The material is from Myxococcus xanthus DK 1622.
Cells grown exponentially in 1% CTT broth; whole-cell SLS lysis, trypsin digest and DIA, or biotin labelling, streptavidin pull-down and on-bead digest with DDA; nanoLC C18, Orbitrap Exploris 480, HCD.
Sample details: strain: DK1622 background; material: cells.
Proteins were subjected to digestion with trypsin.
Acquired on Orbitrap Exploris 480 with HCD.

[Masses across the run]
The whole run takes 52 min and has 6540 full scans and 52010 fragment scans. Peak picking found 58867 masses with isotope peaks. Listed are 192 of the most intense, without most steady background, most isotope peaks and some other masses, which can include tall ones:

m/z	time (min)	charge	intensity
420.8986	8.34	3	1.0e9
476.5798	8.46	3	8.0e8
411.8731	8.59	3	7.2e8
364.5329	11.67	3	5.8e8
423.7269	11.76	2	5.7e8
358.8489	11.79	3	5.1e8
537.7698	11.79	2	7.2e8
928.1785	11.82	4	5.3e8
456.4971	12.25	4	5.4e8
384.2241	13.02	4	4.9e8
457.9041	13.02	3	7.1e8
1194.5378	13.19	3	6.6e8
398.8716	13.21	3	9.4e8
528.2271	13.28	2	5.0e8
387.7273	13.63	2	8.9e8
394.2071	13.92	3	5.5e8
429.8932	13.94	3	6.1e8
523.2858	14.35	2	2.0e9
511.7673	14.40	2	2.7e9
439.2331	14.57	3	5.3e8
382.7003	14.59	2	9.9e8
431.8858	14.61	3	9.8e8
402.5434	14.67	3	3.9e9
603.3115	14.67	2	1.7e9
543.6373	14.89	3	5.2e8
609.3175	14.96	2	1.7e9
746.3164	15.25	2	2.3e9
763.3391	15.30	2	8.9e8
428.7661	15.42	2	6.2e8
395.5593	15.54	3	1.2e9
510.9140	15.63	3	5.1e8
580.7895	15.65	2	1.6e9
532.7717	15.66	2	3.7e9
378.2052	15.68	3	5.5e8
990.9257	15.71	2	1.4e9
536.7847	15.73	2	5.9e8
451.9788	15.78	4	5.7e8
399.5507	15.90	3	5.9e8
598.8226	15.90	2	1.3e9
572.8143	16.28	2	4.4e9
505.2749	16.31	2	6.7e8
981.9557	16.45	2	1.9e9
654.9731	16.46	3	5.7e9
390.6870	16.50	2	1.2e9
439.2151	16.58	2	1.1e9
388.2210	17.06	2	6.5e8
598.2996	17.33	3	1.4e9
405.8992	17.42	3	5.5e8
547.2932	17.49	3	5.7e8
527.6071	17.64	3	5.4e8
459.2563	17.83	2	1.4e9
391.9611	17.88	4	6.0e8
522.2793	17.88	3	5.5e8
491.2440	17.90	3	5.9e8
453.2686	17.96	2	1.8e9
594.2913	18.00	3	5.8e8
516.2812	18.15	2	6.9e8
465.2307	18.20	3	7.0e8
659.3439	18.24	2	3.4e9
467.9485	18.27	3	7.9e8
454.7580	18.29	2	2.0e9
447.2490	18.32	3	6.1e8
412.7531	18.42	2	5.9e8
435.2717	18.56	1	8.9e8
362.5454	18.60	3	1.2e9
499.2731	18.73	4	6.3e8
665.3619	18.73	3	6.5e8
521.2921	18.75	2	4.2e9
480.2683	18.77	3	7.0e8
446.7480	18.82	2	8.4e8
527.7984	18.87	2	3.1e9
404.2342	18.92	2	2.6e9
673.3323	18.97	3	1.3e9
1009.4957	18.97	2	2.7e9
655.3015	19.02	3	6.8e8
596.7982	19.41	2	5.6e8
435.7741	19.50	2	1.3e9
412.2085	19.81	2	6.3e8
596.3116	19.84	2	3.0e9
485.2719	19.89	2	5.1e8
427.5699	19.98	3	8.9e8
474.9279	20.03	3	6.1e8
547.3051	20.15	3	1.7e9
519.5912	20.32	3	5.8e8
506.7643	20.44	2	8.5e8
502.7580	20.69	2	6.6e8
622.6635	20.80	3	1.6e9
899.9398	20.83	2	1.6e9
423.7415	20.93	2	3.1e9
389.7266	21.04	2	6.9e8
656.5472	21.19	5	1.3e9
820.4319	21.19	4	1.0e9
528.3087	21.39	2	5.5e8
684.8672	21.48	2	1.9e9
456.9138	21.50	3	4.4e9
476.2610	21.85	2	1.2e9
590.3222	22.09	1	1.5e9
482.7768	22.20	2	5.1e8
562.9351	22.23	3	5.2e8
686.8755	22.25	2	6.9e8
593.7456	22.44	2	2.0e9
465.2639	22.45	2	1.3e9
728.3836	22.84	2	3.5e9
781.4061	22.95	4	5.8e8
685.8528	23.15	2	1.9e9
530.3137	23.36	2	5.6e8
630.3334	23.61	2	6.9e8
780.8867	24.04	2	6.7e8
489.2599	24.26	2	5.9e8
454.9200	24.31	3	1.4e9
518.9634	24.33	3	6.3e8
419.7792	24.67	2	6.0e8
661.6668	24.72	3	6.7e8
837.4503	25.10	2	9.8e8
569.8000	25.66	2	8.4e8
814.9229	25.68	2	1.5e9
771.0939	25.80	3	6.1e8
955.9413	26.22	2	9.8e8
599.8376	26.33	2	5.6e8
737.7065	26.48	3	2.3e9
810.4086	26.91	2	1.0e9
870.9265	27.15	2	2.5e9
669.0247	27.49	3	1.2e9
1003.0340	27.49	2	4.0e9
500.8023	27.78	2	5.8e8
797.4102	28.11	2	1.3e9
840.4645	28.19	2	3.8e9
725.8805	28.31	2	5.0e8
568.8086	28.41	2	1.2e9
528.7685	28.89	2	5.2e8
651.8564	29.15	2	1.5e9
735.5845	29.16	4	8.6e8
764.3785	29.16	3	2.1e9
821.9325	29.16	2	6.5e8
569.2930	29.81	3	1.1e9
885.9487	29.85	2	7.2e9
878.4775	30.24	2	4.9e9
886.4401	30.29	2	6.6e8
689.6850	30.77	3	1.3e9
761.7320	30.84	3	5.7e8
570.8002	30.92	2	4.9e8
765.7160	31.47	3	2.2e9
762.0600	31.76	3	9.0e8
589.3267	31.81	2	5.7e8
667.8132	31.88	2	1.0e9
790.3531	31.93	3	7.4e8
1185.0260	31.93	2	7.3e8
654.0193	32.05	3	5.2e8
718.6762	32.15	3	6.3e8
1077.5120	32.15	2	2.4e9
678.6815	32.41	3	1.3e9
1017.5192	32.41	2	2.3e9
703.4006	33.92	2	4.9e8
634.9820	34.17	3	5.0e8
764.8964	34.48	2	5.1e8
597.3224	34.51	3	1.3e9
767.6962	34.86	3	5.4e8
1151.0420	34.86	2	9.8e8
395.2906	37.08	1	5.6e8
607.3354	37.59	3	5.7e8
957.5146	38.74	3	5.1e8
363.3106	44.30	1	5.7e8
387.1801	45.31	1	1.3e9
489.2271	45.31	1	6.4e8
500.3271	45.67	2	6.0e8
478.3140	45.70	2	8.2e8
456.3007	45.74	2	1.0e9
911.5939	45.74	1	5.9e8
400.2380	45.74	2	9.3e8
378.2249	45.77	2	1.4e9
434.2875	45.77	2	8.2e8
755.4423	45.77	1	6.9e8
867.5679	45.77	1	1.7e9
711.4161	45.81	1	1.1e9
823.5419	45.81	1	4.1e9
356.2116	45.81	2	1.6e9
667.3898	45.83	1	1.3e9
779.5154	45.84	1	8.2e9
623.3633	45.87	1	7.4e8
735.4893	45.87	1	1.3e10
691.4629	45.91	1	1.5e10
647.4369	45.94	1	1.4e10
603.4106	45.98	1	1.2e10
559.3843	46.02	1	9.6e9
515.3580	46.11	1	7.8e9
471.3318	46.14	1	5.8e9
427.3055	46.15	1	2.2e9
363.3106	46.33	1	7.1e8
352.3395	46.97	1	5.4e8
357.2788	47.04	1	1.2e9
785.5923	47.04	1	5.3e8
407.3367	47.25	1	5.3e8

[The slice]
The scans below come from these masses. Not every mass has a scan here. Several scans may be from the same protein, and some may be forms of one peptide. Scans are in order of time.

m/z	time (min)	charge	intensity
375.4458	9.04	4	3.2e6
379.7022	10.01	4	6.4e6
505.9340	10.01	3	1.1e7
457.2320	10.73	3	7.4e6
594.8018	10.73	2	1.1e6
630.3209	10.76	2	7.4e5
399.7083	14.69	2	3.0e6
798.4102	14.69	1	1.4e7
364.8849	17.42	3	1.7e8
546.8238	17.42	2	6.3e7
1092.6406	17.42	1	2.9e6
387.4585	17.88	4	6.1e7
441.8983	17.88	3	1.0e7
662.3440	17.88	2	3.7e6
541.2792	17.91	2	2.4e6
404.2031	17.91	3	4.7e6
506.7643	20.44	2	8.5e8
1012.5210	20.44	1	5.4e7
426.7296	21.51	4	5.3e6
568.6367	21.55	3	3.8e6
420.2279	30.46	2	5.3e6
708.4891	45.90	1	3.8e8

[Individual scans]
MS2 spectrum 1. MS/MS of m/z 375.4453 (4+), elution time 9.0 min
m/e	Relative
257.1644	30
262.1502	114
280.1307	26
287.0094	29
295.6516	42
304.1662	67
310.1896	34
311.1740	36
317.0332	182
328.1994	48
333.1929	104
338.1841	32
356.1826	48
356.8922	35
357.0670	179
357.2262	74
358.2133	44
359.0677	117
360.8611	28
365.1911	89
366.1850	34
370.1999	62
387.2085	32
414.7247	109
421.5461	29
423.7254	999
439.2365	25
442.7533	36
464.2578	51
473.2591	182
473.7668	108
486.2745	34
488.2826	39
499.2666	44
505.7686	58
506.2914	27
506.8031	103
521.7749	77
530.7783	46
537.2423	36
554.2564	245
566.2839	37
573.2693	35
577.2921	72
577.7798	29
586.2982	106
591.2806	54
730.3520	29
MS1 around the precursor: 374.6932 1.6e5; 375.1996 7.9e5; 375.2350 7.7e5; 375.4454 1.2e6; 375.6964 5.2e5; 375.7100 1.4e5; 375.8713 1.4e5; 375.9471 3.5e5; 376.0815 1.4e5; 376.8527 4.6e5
Putative peptide: KQAQ[-17.0265]DVVREEASR
Estimated confidence: good, 90%
Source protein: Small ribosomal subunit protein uS2 (rpsB, Q1D1H9)
Peaks accounted for: 257.1644 [b2], 262.1502 [y2], 310.1896 [b3-H2O], 311.1740 [b3-NH3], 328.1994 [b3], 333.1929 [y3], 365.1911 [y6-H2O^2], 414.7247 [y7-H2O^2], 423.7254 [y7^2], 439.2365 [b4], 464.2578 [y8-H2O^2], 473.2591 [y8^2], 521.7749 [y9-H2O^2], 530.7783 [y9^2], 537.2423 [b5-NH3], 554.2564 [b5], 573.2693 [y5-H2O], 577.2921 [y10-H2O^2], 577.7798 [y10-NH3^2], 586.2982 [y10^2], 591.2806 [y5], 730.3520 [y6-NH3]

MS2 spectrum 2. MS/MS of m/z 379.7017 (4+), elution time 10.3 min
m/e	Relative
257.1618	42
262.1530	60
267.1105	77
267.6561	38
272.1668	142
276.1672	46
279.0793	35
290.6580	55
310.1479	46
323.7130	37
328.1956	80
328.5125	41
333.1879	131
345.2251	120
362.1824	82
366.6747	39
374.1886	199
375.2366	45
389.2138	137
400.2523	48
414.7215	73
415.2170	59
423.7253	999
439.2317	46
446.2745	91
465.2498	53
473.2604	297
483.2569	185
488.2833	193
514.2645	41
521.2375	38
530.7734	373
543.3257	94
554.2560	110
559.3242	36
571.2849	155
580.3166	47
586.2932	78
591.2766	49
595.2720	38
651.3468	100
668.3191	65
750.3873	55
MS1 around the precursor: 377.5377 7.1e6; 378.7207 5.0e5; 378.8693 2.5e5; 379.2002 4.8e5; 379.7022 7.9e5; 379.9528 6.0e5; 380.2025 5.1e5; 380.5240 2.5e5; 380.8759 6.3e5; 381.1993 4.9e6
Compared with scan 1, the neutral mass is about 17.03 Da heavier. Shared peaks include that scan's b2, b3, y2, y3, y5, y7^2, y8^2 and y9^2. Moved by the same mass: scan 1's b5 to 571.2849.
Putative peptide: KQAQDVVREEASR
Estimated confidence: firm, 99%
Source protein: Small ribosomal subunit protein uS2 (rpsB, Q1D1H9)
Peaks accounted for: 257.1618 [b2], 262.1530 [y2], 328.1956 [b3], 333.1879 [y3], 374.1886 [y6^2], 414.7215 [y7-H2O^2], 415.2170 [y7-NH3^2], 423.7253 [y7^2], 439.2317 [b4-NH3], 473.2604 [y8^2], 514.2645 [int VREE], 530.7734 [y9^2], 554.2560 [b5-NH3], 571.2849 [b5], 586.2932 [y10-NH3^2], 591.2766 [y5]
Probable second peptide in the scan: KPAADPAVVDR (3+), giving 389.2138 [y3], 483.2569 [b5], 488.2833 [y4], 559.3242 [y5], 651.3468 [b7]

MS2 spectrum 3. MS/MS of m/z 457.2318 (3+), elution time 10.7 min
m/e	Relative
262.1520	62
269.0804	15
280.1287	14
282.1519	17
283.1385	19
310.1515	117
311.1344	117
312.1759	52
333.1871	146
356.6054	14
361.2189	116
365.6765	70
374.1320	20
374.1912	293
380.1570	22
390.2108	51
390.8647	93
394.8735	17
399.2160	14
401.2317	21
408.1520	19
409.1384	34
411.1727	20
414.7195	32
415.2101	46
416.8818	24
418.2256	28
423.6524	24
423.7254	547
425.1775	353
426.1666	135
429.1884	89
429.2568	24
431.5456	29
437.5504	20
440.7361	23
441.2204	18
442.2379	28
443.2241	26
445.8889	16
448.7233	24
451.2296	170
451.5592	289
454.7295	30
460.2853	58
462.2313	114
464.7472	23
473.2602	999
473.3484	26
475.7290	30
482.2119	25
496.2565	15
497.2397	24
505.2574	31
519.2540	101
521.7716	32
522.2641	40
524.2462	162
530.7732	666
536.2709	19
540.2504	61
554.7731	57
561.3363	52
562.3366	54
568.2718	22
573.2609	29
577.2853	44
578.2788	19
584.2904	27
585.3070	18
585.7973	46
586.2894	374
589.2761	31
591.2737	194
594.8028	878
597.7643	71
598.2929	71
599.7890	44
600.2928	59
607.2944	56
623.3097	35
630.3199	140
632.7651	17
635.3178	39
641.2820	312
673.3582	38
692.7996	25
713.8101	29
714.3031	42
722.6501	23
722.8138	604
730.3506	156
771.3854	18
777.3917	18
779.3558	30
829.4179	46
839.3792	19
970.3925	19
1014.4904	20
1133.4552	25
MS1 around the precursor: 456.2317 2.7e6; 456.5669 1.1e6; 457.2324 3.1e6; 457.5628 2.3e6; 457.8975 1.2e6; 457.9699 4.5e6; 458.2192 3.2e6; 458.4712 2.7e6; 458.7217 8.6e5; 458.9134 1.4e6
Putative peptide: unassigned

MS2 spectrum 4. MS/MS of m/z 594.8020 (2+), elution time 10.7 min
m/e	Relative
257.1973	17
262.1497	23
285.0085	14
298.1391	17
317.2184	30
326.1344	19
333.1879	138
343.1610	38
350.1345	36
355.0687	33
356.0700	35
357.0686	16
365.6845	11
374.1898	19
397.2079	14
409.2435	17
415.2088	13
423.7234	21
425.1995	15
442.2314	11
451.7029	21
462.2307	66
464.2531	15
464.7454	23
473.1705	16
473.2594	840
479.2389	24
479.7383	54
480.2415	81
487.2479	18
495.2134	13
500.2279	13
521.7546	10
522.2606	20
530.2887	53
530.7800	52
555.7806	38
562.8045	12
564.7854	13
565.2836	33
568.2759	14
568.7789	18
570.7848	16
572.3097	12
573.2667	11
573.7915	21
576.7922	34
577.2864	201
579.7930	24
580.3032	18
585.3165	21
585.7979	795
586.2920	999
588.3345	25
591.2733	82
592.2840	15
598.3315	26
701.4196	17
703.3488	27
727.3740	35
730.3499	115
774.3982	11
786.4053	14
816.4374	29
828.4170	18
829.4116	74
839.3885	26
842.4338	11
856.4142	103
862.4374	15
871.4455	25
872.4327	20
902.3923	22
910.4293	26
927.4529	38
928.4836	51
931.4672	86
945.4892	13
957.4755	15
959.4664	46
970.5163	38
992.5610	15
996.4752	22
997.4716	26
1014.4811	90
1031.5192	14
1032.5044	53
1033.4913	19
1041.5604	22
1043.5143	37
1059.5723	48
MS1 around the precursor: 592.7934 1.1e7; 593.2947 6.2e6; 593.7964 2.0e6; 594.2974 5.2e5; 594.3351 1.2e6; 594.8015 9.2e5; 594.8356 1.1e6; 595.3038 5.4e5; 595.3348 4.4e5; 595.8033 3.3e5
Against scan 2, this peptide measures about 327.19 Da lighter. Recurring here: scan 2's y2, y3, y5, y6^2, y7^2 and y8^2.
Putative peptide: QDVVREEASR
Estimated confidence: firm, 99%
Source protein: Small ribosomal subunit protein uS2 (rpsB, Q1D1H9)
Peaks accounted for: 262.1497 [y2], 326.1344 [b3-NH3], 333.1879 [y3], 343.1610 [b3], 374.1898 [y6^2], 415.2088 [y7-NH3^2], 423.7234 [y7^2], 425.1995 [b4-NH3], 442.2314 [b4], 462.2307 [y4], 464.2531 [y8-H2O^2], 464.7454 [y8-NH3^2], 473.2594 [y8^2], 522.2606 [y9-NH3^2], 573.2667 [y5-H2O], 585.7979 [parent-H2O^2], 586.2920 [parent-NH3^2], 591.2733 [y5], 598.3315 [b5], 727.3740 [b6], 730.3499 [y6-NH3], 828.4170 [a7], 829.4116 [y7-NH3], 839.3885 [b7-NH3], 856.4142 [b7], 910.4293 [b8-NH3], 927.4529 [b8], 928.4836 [y8-NH3], 996.4752 [b9-H2O], 997.4716 [b9-H2O M+1], 1014.4811 [b9], 1043.5143 [y9-NH3]

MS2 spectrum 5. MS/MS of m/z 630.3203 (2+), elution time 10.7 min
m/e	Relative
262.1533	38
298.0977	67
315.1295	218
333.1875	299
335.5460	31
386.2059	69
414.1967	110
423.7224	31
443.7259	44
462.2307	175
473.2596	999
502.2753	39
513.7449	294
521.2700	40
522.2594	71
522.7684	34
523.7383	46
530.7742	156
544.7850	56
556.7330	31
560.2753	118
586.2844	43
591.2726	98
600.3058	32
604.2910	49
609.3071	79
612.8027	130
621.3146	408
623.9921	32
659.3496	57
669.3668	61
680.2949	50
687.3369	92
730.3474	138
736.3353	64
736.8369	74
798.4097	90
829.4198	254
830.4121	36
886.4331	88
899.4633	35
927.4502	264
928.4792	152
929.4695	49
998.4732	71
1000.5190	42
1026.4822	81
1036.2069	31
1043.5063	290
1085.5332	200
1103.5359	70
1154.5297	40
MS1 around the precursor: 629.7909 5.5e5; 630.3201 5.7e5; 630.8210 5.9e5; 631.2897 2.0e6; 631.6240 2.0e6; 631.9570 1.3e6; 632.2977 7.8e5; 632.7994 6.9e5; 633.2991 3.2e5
Compared with scan 4, this peptide measures about 71.04 Da heavier. Recurring here: scan 4's y2, y3, y4, y5, y7^2 and y8^2. Shifted by that mass: scan 4's b3 to 414.1967 (b4 here), b5 to 669.3668 (b6 here), b6 to 798.4097 (b7 here), b7 to 927.4502 (b8 here), b9 to 1085.5332 (b10 here).
Putative peptide: AQDVVREEASR
Estimated confidence: firm, 99%
Source protein: Small ribosomal subunit protein uS2 (rpsB, Q1D1H9)
Peaks accounted for: 262.1533 [y2], 315.1295 [b3], 333.1875 [y3], 386.2059 [a4], 414.1967 [b4], 423.7224 [y7^2], 462.2307 [y4], 473.2596 [y8^2], 522.2594 [y9-NH3^2], 530.7742 [y9^2], 586.2844 [y10-NH3^2], 591.2726 [y5], 621.3146 [parent-H2O^2], 669.3668 [b6], 730.3474 [y6-NH3], 798.4097 [b7], 829.4198 [y7-NH3], 899.4633 [a8], 927.4502 [b8], 928.4792 [y8-NH3], 1043.5063 [y9-NH3], 1085.5332 [b10]

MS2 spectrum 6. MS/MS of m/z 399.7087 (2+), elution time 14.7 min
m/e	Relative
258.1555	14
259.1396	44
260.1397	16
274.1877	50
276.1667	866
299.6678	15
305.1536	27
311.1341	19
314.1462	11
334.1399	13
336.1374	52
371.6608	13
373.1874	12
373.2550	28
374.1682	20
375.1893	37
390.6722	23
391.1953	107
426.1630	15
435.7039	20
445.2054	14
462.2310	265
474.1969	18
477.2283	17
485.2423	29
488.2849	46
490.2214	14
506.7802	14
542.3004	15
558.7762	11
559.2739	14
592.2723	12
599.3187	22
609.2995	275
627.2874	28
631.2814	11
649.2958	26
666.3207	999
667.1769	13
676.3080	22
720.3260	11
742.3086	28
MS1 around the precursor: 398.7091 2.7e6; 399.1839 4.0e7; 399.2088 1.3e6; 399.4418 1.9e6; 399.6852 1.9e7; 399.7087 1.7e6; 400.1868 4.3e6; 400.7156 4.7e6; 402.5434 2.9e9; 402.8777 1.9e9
Putative peptide: [-17.0265]-QAQDVVR
Estimated confidence: good, 90%
Source protein: Small ribosomal subunit protein uS2 (rpsB, Q1D1H9)
Peaks accounted for: 274.1877 [y2], 299.6678 [y5-H2O^2], 311.1341 [b3], 373.2550 [y3], 391.1953 [parent-NH3^2], 426.1630 [b4], 488.2849 [y4], 599.3187 [y5-NH3]
Probable second peptide in the scan: MGFADTR (2+), giving 276.1667 [y2], 336.1374 [b3], 462.2310 [y4], 609.2995 [y5], 666.3207 [y6]

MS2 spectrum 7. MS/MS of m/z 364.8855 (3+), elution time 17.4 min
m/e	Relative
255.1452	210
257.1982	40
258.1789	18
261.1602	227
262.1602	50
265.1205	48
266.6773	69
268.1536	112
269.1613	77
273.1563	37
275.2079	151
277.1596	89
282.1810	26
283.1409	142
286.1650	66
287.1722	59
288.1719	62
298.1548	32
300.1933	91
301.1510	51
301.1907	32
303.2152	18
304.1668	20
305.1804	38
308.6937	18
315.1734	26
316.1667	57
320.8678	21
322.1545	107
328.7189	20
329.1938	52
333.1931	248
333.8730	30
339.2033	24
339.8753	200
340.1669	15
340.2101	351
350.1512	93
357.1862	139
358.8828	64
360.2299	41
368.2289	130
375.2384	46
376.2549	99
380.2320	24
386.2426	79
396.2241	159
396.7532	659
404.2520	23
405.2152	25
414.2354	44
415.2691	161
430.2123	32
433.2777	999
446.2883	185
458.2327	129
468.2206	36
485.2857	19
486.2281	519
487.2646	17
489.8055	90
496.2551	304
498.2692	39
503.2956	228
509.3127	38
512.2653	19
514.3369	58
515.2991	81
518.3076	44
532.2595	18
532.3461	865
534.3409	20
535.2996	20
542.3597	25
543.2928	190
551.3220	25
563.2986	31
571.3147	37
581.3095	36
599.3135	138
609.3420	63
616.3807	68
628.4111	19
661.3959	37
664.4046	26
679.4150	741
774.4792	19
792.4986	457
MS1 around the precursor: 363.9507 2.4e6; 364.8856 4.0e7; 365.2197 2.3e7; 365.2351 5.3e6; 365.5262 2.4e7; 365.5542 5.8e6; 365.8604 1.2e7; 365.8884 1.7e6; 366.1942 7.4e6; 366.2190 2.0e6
Putative peptide: GGSVLFVGTKK
Estimated confidence: firm, 99%
Source protein: Small ribosomal subunit protein uS2 (rpsB, Q1D1H9)
Peaks accounted for: 257.1982 [y2-H2O], 258.1789 [y2-NH3], 261.1602 [int LF], 266.6773 [y5^2], 269.1613 [int GTK-H2O], 273.1563 [a4], 275.2079 [y2], 282.1810 [int SVL-H2O], 283.1409 [b4-H2O], 287.1722 [int GTK], 300.1933 [int SVL], 301.1510 [b4], 304.1668 [int FVG], 340.2101 [y6^2], 358.8828 [parent-H2O^3], 360.2299 [int VLF], 376.2549 [y3], 386.2426 [a5], 396.2241 [b5-H2O], 396.7532 [y7^2], 405.2152 [int FVGT], 414.2354 [b5], 415.2691 [y4-H2O], 433.2777 [y4], 446.2883 [y8^2], 489.8055 [y9^2], 509.3127 [y10-H2O^2], 514.3369 [y5-H2O], 532.3461 [y5], 543.2928 [b6-H2O], 679.4150 [y6], 792.4986 [y7]
Probable second peptide in the scan: AREELYWK (3+), giving 333.1931 [y2], 357.1862 [b3], 486.2281 [b4], 496.2551 [y3], 599.3135 [b5], 609.3420 [y4]

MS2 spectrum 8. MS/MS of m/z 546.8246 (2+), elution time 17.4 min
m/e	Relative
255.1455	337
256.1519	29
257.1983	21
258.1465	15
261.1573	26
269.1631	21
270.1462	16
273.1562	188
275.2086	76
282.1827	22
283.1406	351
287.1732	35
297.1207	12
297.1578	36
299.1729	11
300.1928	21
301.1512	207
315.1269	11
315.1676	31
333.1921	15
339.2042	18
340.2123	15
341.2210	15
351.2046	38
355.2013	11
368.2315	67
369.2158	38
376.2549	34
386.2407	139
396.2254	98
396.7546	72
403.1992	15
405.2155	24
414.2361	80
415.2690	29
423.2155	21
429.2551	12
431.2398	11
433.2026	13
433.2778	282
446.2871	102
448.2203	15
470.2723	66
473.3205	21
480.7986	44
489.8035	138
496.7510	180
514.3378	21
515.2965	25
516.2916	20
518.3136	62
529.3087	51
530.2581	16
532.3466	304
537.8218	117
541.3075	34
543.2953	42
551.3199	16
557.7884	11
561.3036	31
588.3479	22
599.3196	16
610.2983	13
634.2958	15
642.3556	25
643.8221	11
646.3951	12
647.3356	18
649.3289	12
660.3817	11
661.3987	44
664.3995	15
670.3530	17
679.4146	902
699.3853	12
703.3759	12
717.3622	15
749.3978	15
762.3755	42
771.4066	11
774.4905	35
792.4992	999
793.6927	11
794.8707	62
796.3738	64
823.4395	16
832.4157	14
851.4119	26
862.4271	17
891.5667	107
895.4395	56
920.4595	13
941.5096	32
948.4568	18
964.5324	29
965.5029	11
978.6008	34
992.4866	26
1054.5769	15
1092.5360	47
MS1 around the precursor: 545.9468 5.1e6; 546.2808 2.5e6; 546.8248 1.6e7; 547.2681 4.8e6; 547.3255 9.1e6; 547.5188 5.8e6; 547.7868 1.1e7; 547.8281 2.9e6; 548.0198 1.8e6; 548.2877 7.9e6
Same neutral mass as scan 7, at another charge and at about the same time. The peaks in common include scan 7's y4, y5, y6, y6^2, y7, y7^2, y8^2 and y9^2.
Putative peptide: GGSVLFVGTKK
Estimated confidence: firm, 99%
Source protein: Small ribosomal subunit protein uS2 (rpsB, Q1D1H9)
Peaks accounted for: 257.1983 [y2-H2O], 258.1465 [int VGT], 269.1631 [int GTK-H2O], 273.1562 [a4], 275.2086 [y2], 282.1827 [int SVL-H2O], 283.1406 [b4-H2O], 287.1732 [int GTK], 300.1928 [int SVL], 301.1512 [b4], 340.2123 [y6^2], 376.2549 [y3], 386.2407 [a5], 396.2254 [b5-H2O], 396.7546 [y7^2], 405.2155 [int FVGT], 414.2361 [b5], 415.2690 [y4-H2O], 433.2778 [y4], 446.2871 [y8^2], 480.7986 [y9-H2O^2], 489.8035 [y9^2], 514.3378 [y5-H2O], 518.3136 [y10^2], 532.3466 [y5], 537.8218 [parent-H2O^2], 543.2953 [b6-H2O], 561.3036 [b6], 642.3556 [b7-H2O], 661.3987 [y6-H2O], 679.4146 [y6], 699.3853 [b8-H2O], 774.4905 [y7-H2O], 792.4992 [y7], 891.5667 [y8], 978.6008 [y9]
Probable second peptide in the scan: AAEGEKLGLTEAPTPR (3+), giving 470.2723 [y4], 541.3075 [y5], 670.3530 [y6], 771.4066 [y7], 941.5096 [y9]

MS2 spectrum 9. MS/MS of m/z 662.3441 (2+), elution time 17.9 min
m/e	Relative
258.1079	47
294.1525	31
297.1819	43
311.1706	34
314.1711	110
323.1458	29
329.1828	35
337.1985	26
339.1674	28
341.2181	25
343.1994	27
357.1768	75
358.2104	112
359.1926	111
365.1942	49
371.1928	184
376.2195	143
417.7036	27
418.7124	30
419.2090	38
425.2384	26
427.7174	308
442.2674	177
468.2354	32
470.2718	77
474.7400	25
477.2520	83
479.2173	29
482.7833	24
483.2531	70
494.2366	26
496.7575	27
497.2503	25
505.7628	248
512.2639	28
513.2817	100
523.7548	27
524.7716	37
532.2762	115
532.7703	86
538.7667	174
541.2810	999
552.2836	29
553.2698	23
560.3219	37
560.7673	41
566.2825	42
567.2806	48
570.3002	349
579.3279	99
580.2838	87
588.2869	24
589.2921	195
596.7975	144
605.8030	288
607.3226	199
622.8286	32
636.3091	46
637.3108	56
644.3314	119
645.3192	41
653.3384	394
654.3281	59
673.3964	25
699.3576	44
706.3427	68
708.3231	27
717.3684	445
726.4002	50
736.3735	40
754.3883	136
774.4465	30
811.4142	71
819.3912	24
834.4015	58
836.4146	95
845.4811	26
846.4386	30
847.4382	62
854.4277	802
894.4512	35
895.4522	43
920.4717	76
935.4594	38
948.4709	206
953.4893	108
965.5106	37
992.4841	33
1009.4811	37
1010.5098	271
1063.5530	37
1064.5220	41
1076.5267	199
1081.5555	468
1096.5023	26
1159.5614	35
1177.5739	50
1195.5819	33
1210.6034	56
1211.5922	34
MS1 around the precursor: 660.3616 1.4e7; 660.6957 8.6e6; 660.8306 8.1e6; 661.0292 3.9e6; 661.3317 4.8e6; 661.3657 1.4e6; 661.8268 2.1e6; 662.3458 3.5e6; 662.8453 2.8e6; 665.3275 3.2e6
Putative peptide: LEAGVHFGHQTK
Estimated confidence: firm, 99%
Source protein: Small ribosomal subunit protein uS2 (rpsB, Q1D1H9)
Peaks accounted for: 258.1079 [int EAG], 314.1711 [b3], 323.1458 [int GHQ], 343.1994 [a4], 357.1768 [int EAGV], 358.2104 [y3-H2O], 365.1942 [int AGVH], 371.1928 [b4], 376.2195 [y3], 418.7124 [y7-H2O^2], 419.2090 [y7-NH3^2], 427.7174 [y7^2], 474.7400 [b9^2], 477.2520 [y8^2], 479.2173 [int HFGH], 496.7575 [y9-H2O^2], 497.2503 [y9-NH3^2], 505.7628 [y9^2], 513.2817 [y4], 532.2762 [y10-H2O^2], 532.7703 [y10-NH3^2], 538.7667 [b10^2], 541.2810 [y10^2], 553.2698 [y5-NH3], 570.3002 [y5], 579.3279 [a6], 580.2838 [b11-H2O^2], 589.2921 [b11^2], 596.7975 [y11-H2O^2], 605.8030 [y11^2], 607.3226 [b6], 653.3384 [parent-H2O^2], 699.3576 [y6-H2O], 717.3684 [y6], 736.3735 [b7-H2O], 754.3883 [b7], 811.4142 [b8], 836.4146 [y7-H2O], 854.4277 [y7], 920.4717 [a9], 948.4709 [b9], 953.4893 [y8], 1010.5098 [y9], 1063.5530 [y10-H2O], 1064.5220 [y10-NH3], 1076.5267 [b10], 1081.5555 [y10], 1159.5614 [b11-H2O], 1177.5739 [b11], 1210.6034 [y11]

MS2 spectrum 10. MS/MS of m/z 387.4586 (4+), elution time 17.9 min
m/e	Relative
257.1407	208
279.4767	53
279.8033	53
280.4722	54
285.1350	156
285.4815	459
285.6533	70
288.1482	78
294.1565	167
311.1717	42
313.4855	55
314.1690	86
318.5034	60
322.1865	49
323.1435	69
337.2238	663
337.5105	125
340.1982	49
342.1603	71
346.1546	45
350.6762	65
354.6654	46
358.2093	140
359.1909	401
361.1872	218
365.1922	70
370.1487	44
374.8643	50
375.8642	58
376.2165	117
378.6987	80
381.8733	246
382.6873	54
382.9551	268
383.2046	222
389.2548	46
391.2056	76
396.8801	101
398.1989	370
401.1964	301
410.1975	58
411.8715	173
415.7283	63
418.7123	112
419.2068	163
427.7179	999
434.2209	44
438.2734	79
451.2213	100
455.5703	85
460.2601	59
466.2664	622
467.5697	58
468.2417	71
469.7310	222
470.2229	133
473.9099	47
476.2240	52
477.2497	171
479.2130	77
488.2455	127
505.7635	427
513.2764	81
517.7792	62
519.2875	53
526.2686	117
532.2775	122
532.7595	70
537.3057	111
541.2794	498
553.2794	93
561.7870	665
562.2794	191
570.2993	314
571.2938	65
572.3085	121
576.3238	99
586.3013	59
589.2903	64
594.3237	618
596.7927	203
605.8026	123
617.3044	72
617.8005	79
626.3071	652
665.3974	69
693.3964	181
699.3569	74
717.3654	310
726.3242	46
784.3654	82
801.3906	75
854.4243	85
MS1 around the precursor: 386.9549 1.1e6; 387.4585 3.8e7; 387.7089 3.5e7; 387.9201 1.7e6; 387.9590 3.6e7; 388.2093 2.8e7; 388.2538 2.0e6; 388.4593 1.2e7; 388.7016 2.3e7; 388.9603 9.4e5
Against scan 9, the neutral mass is about 223.13 Da heavier. The two peak together, so the shorter may have broken off the longer in the ion source. Recurring here: that scan's y4, y5, y6, y7, y7^2, y8^2, y9^2 and y10^2. Moved by the same mass, divided by the ion's charge: scan 9's b3 to 537.3057 (b5 here), b4 to 594.3237 (b6 here), b9^2 to 586.3013 (b11^2 here).
Putative peptide: QLLE[-18.0106]AGVHFGHQTK
Estimated confidence: good, 85%
Other possibilities: none of these (speculative, 15%)
Source protein: Small ribosomal subunit protein uS2 (rpsB, Q1D1H9)
Peaks accounted for: 257.1407 [y4^2], 285.1350 [int HF], 285.4815 [y7^3], 285.6533 [y5^2], 294.1565 [int GVH], 318.5034 [y8^3], 323.1435 [int GHQ], 337.2238 [b3-H2O], 337.5105 [y9^3], 350.6762 [y6-NH3^2], 358.2093 [y3-H2O], 359.1909 [y6^2], 361.1872 [y10^3], 365.1922 [int AGVH], 376.2165 [y3], 382.9551 [parent-H2O^4], 383.2046 [parent-NH3^4], 391.2056 [b11^3], 398.1989 [y11^3], 415.7283 [b8^2], 418.7123 [y7-H2O^2], 419.2068 [y7-NH3^2], 427.7179 [y7^2], 438.2734 [a4], 466.2664 [b4], 467.5697 [b13^3], 468.2417 [y8-H2O^2], 477.2497 [y8^2], 479.2130 [int HFGH], 505.7635 [y9^2], 513.2764 [y4], 517.7792 [b10^2], 519.2875 [b5-H2O], 532.2775 [y10-H2O^2], 532.7595 [y10-NH3^2], 537.3057 [b5], 541.2794 [y10^2], 553.2794 [y5-NH3], 570.2993 [y5], 576.3238 [b6-H2O], 586.3013 [b11^2], 594.3237 [b6], 596.7927 [y11^2], 665.3974 [a7], 693.3964 [b7], 699.3569 [y6-H2O], 717.3654 [y6], 854.4243 [y7]

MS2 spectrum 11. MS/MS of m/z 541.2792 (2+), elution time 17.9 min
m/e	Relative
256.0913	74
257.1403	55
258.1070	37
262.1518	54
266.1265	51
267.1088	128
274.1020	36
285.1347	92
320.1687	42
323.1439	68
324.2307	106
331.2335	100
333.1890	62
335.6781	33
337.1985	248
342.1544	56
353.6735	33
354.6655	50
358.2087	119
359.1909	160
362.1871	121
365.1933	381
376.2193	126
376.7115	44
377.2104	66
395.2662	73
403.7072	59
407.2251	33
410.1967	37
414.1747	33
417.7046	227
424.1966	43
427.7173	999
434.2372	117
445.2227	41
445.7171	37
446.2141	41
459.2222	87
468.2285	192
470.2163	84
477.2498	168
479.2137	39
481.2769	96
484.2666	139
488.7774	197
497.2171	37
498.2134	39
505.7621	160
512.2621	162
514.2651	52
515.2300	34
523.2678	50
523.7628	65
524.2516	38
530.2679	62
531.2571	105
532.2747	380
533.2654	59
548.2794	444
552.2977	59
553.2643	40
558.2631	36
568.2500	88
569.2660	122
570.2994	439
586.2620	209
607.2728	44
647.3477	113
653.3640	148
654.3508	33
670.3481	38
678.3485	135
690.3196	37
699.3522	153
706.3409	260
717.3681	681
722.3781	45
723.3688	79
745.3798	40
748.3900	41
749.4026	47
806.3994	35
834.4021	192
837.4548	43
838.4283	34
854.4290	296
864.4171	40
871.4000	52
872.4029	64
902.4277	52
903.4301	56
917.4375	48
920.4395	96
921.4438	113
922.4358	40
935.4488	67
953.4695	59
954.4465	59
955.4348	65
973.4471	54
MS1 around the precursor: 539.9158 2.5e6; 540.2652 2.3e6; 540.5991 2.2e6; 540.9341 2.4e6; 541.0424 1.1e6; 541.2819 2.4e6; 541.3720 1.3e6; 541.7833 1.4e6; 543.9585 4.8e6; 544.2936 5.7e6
Against scan 9, this peptide measures about 242.13 Da lighter. Recurring here: that scan's y3, y5, y6, y7, y7^2, y8^2 and y9^2. Moved by the same mass, divided by the ion's charge: scan 9's b6 to 365.1933 (b4 here), b7 to 512.2621 (b5 here), b9 to 706.3409 (b7 here), b9^2 to 353.6735 (b7^2 here), b10 to 834.4021 (b8 here).
Putative peptide: AGVHFGHQTK
Estimated confidence: firm, 99%
Source protein: Small ribosomal subunit protein uS2 (rpsB, Q1D1H9)
Peaks accounted for: 257.1403 [int HF-CO], 266.1265 [int HQ], 285.1347 [int HF], 323.1439 [int GHQ], 337.1985 [a4], 342.1544 [int HFG], 353.6735 [b7^2], 358.2087 [y3-H2O], 359.1909 [y6^2], 365.1933 [b4], 376.2193 [y3], 417.7046 [b8^2], 424.1966 [int GHQT], 427.7173 [y7^2], 459.2222 [b9-H2O^2], 468.2285 [b9^2], 470.2163 [int FGHQ], 477.2498 [y8^2], 479.2137 [int HFGH], 484.2666 [a5], 505.7621 [y9^2], 512.2621 [b5], 532.2747 [parent-H2O^2], 570.2994 [y5], 678.3485 [a7], 699.3522 [y6-H2O], 706.3409 [b7], 717.3681 [y6], 834.4021 [b8], 854.4290 [y7], 917.4375 [b9-H2O], 935.4488 [b9]

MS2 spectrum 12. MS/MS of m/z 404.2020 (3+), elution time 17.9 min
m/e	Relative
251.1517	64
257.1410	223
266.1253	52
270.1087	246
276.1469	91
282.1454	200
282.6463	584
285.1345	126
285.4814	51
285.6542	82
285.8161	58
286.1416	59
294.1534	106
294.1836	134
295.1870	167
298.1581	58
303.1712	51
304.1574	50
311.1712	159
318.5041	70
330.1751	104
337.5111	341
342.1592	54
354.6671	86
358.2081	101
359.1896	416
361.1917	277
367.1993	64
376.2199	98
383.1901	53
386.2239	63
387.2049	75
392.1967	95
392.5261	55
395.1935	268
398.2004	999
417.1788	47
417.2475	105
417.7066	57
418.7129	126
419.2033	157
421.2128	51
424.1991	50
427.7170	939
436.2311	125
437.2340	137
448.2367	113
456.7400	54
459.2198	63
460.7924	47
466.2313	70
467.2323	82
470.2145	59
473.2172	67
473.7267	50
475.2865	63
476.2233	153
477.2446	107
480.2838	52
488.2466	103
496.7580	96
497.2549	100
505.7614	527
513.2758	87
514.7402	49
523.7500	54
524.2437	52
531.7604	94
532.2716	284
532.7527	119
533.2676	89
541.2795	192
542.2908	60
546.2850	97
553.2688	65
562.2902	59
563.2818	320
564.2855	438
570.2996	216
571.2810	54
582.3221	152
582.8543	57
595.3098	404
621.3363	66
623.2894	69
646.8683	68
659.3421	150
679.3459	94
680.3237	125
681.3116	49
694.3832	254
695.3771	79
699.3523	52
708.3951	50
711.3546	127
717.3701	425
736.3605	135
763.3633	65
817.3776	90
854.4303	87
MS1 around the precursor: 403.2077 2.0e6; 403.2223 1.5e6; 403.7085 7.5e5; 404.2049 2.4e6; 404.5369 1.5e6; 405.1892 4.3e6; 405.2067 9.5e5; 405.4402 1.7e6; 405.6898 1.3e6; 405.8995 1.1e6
Against scan 9, this peptide measures about 113.09 Da lighter. The peaks in common include scan 9's y4, y5, y6, y7, y7^2, y8^2, y9^2 and y10^2. Shifted by that mass, divided by the ion's charge: scan 9's b11^2 to 532.7527 (b10^2 here).
Putative peptide: EAGVHFGHQTK
Estimated confidence: firm, 99%
Source protein: Small ribosomal subunit protein uS2 (rpsB, Q1D1H9)
Peaks accounted for: 257.1410 [y4^2], 266.1253 [int HQ], 285.1345 [int HF], 285.6542 [y5^2], 294.1534 [int GVH], 318.5041 [y8^3], 337.5111 [y9^3], 342.1592 [int HFG], 358.2081 [y3-H2O], 359.1896 [y6^2], 361.1917 [y10^3], 376.2199 [y3], 398.2004 [parent-H2O^3], 418.7129 [y7-H2O^2], 419.2033 [y7-NH3^2], 427.7170 [y7^2], 470.2145 [int FGHQ], 473.2172 [b9-H2O^2], 476.2233 [b5-H2O], 477.2446 [y8^2], 496.7580 [y9-H2O^2], 497.2549 [y9-NH3^2], 505.7614 [y9^2], 513.2758 [y4], 523.7500 [b10-H2O^2], 524.2437 [b10-NH3^2], 532.2716 [y10-H2O^2], 532.7527 [b10^2], 541.2795 [y10^2], 553.2688 [y5-NH3], 570.2996 [y5], 623.2894 [b6-H2O], 680.3237 [b7-H2O], 699.3523 [y6-H2O], 717.3701 [y6], 817.3776 [b8-H2O], 854.4303 [y7]

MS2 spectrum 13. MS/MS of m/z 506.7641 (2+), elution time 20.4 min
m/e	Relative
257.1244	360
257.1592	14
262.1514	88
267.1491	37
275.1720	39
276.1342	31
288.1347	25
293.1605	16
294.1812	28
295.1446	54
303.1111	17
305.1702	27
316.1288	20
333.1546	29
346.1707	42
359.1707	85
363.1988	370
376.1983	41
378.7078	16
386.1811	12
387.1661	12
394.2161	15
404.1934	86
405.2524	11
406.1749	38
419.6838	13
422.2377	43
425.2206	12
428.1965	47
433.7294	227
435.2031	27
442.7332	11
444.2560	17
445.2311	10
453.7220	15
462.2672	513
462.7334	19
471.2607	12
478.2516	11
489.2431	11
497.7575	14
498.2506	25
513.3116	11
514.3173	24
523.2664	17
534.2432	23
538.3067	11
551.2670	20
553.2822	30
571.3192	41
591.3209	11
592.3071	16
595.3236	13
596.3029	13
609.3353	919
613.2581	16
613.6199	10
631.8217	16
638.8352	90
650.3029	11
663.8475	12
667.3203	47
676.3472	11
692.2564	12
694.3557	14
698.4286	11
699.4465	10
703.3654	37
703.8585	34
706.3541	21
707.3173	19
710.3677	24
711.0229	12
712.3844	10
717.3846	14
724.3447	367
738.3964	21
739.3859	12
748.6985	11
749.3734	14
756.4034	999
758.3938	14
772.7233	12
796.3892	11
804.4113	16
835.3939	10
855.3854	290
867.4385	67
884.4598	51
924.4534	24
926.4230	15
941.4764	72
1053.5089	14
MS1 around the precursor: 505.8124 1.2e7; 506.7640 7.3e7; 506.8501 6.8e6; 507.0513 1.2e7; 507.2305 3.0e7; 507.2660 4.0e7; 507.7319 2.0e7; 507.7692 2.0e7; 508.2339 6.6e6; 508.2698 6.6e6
Putative peptide: AGQFFVTSR
Estimated confidence: firm, 99%
Source protein: Small ribosomal subunit protein uS2 (rpsB, Q1D1H9)
Peaks accounted for: 257.1244 [b3], 262.1514 [y2], 267.1491 [int FF-CO], 276.1342 [int QF], 295.1446 [int FF], 305.1702 [y5^2], 333.1546 [int GQF], 346.1707 [y3-NH3], 363.1988 [y3], 376.1983 [a4], 378.7078 [y6^2], 386.1811 [b4-H2O], 387.1661 [b4-NH3], 404.1934 [b4], 433.7294 [y7-H2O^2], 442.7332 [y7^2], 444.2560 [y4-H2O], 462.2672 [y4], 462.7334 [y8-NH3^2], 497.7575 [parent-H2O^2], 498.2506 [parent-NH3^2], 523.2664 [a5], 551.2670 [b5], 591.3209 [y5-H2O], 592.3071 [y5-NH3], 609.3353 [y5], 738.3964 [y6-H2O], 739.3859 [y6-NH3], 756.4034 [y6], 867.4385 [y7-NH3], 884.4598 [y7], 924.4534 [y8-NH3], 941.4764 [y8]
Probable second peptide in the scan: SAMGNMFGAK (2+), giving 275.1720 [y3], 422.2377 [y4], 553.2822 [y5], 667.3203 [y6], 724.3447 [y7], 855.3854 [y8], 926.4230 [y9]

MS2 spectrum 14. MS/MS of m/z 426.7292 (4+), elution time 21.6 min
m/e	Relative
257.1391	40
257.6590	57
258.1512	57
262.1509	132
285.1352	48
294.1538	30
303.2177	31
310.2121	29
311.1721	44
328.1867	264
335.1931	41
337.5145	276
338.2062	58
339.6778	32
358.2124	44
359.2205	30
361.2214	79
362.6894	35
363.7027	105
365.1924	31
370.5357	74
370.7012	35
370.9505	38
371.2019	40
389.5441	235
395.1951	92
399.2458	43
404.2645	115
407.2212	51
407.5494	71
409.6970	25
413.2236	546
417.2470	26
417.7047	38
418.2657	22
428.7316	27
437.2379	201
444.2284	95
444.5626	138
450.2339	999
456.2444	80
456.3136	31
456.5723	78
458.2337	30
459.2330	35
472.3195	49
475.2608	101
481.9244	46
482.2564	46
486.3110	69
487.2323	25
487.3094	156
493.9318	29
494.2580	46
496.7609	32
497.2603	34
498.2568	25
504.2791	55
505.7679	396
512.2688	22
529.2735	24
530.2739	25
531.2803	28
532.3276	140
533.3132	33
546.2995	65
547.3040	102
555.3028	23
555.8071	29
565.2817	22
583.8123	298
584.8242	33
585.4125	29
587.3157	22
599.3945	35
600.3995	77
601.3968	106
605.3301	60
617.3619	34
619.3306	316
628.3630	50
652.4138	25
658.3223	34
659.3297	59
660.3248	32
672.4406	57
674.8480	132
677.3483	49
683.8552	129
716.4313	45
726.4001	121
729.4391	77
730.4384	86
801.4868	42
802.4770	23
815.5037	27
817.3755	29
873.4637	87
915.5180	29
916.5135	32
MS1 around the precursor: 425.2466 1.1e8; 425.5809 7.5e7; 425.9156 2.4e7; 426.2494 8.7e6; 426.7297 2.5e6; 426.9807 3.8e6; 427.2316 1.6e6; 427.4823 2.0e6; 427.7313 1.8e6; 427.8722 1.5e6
Putative peptide: [-17.0265]-QLLEAGVHFGHQTKR
Estimated confidence: firm, 99%
Source protein: Small ribosomal subunit protein uS2 (rpsB, Q1D1H9)
Peaks accounted for: 257.1391 [int HF-CO], 257.6590 [y4-H2O^2], 258.1512 [y4-NH3^2], 285.1352 [int HF], 294.1538 [int GVH], 303.2177 [y2], 310.2121 [a3], 335.1931 [y5^2], 337.5145 [y8^3], 338.2062 [b3], 363.7027 [y6^2], 365.1924 [int AGVH], 370.5357 [y9^3], 370.7012 [y13^4], 370.9505 [y13^4 M+1], 371.2019 [y13^4 M+2], 389.5441 [y10^3], 404.2645 [y3], 407.2212 [b8-H2O^2], 413.2236 [y11^3], 437.2379 [y7^2], 493.9318 [y13^3], 496.7609 [y8-H2O^2], 497.2603 [y8-NH3^2], 505.7679 [y8^2], 546.2995 [y9-H2O^2], 555.3028 [y9^2], 555.8071 [y9^2 M+1], 583.8123 [y10^2], 619.3306 [y11^2], 674.8480 [y12-H2O^2], 677.3483 [b7-NH3], 683.8552 [y12^2], 726.4001 [y6], 873.4637 [y7]
Probable second peptide in the scan: AGEAHVVLSLER (3+), giving 417.2470 [y3], 504.2791 [y4], 617.3619 [y5], 716.4313 [y6], 815.5037 [y7]

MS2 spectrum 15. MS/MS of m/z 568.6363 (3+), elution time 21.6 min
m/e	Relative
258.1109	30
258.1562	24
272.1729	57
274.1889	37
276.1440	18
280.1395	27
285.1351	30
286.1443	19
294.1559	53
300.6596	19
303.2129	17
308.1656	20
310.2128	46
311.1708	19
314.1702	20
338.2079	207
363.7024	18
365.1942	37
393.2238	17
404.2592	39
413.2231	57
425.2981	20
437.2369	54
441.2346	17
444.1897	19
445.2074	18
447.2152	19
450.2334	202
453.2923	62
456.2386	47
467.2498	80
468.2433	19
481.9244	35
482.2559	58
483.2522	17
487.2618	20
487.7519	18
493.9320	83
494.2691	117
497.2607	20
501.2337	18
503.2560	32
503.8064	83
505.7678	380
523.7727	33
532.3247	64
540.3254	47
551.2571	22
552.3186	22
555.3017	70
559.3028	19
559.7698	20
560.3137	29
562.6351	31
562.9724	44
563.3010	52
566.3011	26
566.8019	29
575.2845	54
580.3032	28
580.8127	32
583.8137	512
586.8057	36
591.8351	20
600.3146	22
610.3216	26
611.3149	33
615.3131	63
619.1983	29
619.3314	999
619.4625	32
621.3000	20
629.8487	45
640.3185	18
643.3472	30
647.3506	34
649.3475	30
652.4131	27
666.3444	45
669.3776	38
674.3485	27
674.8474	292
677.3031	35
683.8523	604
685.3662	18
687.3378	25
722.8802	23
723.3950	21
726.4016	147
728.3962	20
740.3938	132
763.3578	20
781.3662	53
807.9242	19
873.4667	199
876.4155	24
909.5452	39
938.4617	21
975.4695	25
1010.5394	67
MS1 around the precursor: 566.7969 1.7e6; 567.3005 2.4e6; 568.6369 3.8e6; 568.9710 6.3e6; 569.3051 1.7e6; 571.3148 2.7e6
Same neutral mass as scan 14, in a different charge state and at about the same time. Recurring here: that scan's y7, y7^2, y8^2, y9^2, y10^2, y11^2, y12^2 and y13^3.
Putative peptide: [-17.0265]-QLLEAGVHFGHQTKR
Estimated confidence: firm, 99%
Source protein: Small ribosomal subunit protein uS2 (rpsB, Q1D1H9)
Peaks accounted for: 258.1109 [int EAG], 285.1351 [int HF], 294.1559 [int GVH], 303.2129 [y2], 310.2128 [a3], 314.1702 [int LEA], 338.2079 [b3], 363.7024 [y6^2], 365.1942 [int AGVH], 404.2592 [y3], 437.2369 [y7^2], 456.2386 [y12^3], 467.2498 [b4], 493.9320 [y13^3], 494.2691 [y13^3 M+1], 497.2607 [y8-NH3^2], 505.7678 [y8^2], 532.3247 [y4], 555.3017 [y9^2], 562.6351 [parent-H2O^3], 562.9724 [parent-H2O^3 M+1], 583.8137 [y10^2], 610.3216 [y11-H2O^2], 619.3314 [y11^2], 669.3776 [y5], 674.8474 [y12-H2O^2], 683.8523 [y12^2], 726.4016 [y6], 740.3938 [y13^2], 873.4667 [y7], 1010.5394 [y8]

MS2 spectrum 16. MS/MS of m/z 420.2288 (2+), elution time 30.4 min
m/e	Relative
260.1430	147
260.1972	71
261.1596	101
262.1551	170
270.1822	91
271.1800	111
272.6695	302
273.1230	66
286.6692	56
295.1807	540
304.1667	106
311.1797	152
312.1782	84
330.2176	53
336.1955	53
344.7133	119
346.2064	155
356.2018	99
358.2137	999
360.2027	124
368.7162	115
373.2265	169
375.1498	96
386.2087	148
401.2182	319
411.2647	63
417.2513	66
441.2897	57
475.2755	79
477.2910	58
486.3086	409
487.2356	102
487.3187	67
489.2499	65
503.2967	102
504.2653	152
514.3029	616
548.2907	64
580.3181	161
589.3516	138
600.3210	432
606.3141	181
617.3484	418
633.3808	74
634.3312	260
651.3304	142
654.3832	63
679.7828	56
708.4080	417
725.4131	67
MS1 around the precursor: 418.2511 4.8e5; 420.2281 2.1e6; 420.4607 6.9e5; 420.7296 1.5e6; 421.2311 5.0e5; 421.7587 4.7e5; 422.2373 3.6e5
Putative peptide: MKPFIFG
Estimated confidence: good, 95%
Source protein: Small ribosomal subunit protein uS2 (rpsB, Q1D1H9)
Peaks accounted for: 260.1430 [b2], 336.1955 [y3], 358.2137 [int PFI], 373.2265 [int KPF], 486.3086 [int KPFI], 487.2356 [b4-NH3], 504.2653 [b4], 580.3181 [y5], 589.3516 [a5], 600.3210 [b5-NH3], 617.3484 [b5], 708.4080 [y6]

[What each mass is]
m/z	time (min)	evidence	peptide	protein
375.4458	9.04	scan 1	KQAQ[-17.0265]DVVREEASR	rpsB
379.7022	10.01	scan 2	KQAQDVVREEASR	rpsB
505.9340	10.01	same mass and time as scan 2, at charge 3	KQAQDVVREEASR	rpsB
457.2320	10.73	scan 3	no label	-
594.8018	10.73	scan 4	QDVVREEASR	rpsB
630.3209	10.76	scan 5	AQDVVREEASR	rpsB
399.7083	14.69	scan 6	[-17.0265]-QAQDVVR	rpsB
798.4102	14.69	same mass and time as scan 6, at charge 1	[-17.0265]-QAQDVVR	rpsB
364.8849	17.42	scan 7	GGSVLFVGTKK	rpsB
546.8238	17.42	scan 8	GGSVLFVGTKK	rpsB
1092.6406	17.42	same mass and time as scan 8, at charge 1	GGSVLFVGTKK	rpsB
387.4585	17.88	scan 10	QLLE[-18.0106]AGVHFGHQTK	rpsB
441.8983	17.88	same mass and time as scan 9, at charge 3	LEAGVHFGHQTK	rpsB
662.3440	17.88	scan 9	LEAGVHFGHQTK	rpsB
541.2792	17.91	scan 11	AGVHFGHQTK	rpsB
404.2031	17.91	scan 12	EAGVHFGHQTK	rpsB
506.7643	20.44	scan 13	AGQFFVTSR	rpsB
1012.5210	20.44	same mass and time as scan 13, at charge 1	AGQFFVTSR	rpsB
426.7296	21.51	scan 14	[-17.0265]-QLLEAGVHFGHQTKR	rpsB
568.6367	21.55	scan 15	[-17.0265]-QLLEAGVHFGHQTKR	rpsB
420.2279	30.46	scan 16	MKPFIFG	rpsB
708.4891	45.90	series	likely a PEG-type polymer or detergent, in a series with steps of C2H4O	-

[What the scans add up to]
- Scans 1, 2, 4, 5, 6, 7, 8, 9, 10, 11, 12, 13, 14, 15 and 16: 12 peptides of Small ribosomal subunit protein uS2 (rpsB, Q1D1H9). These scans cover residues 11-25, 30-36 and 67-98 of its 312 residues.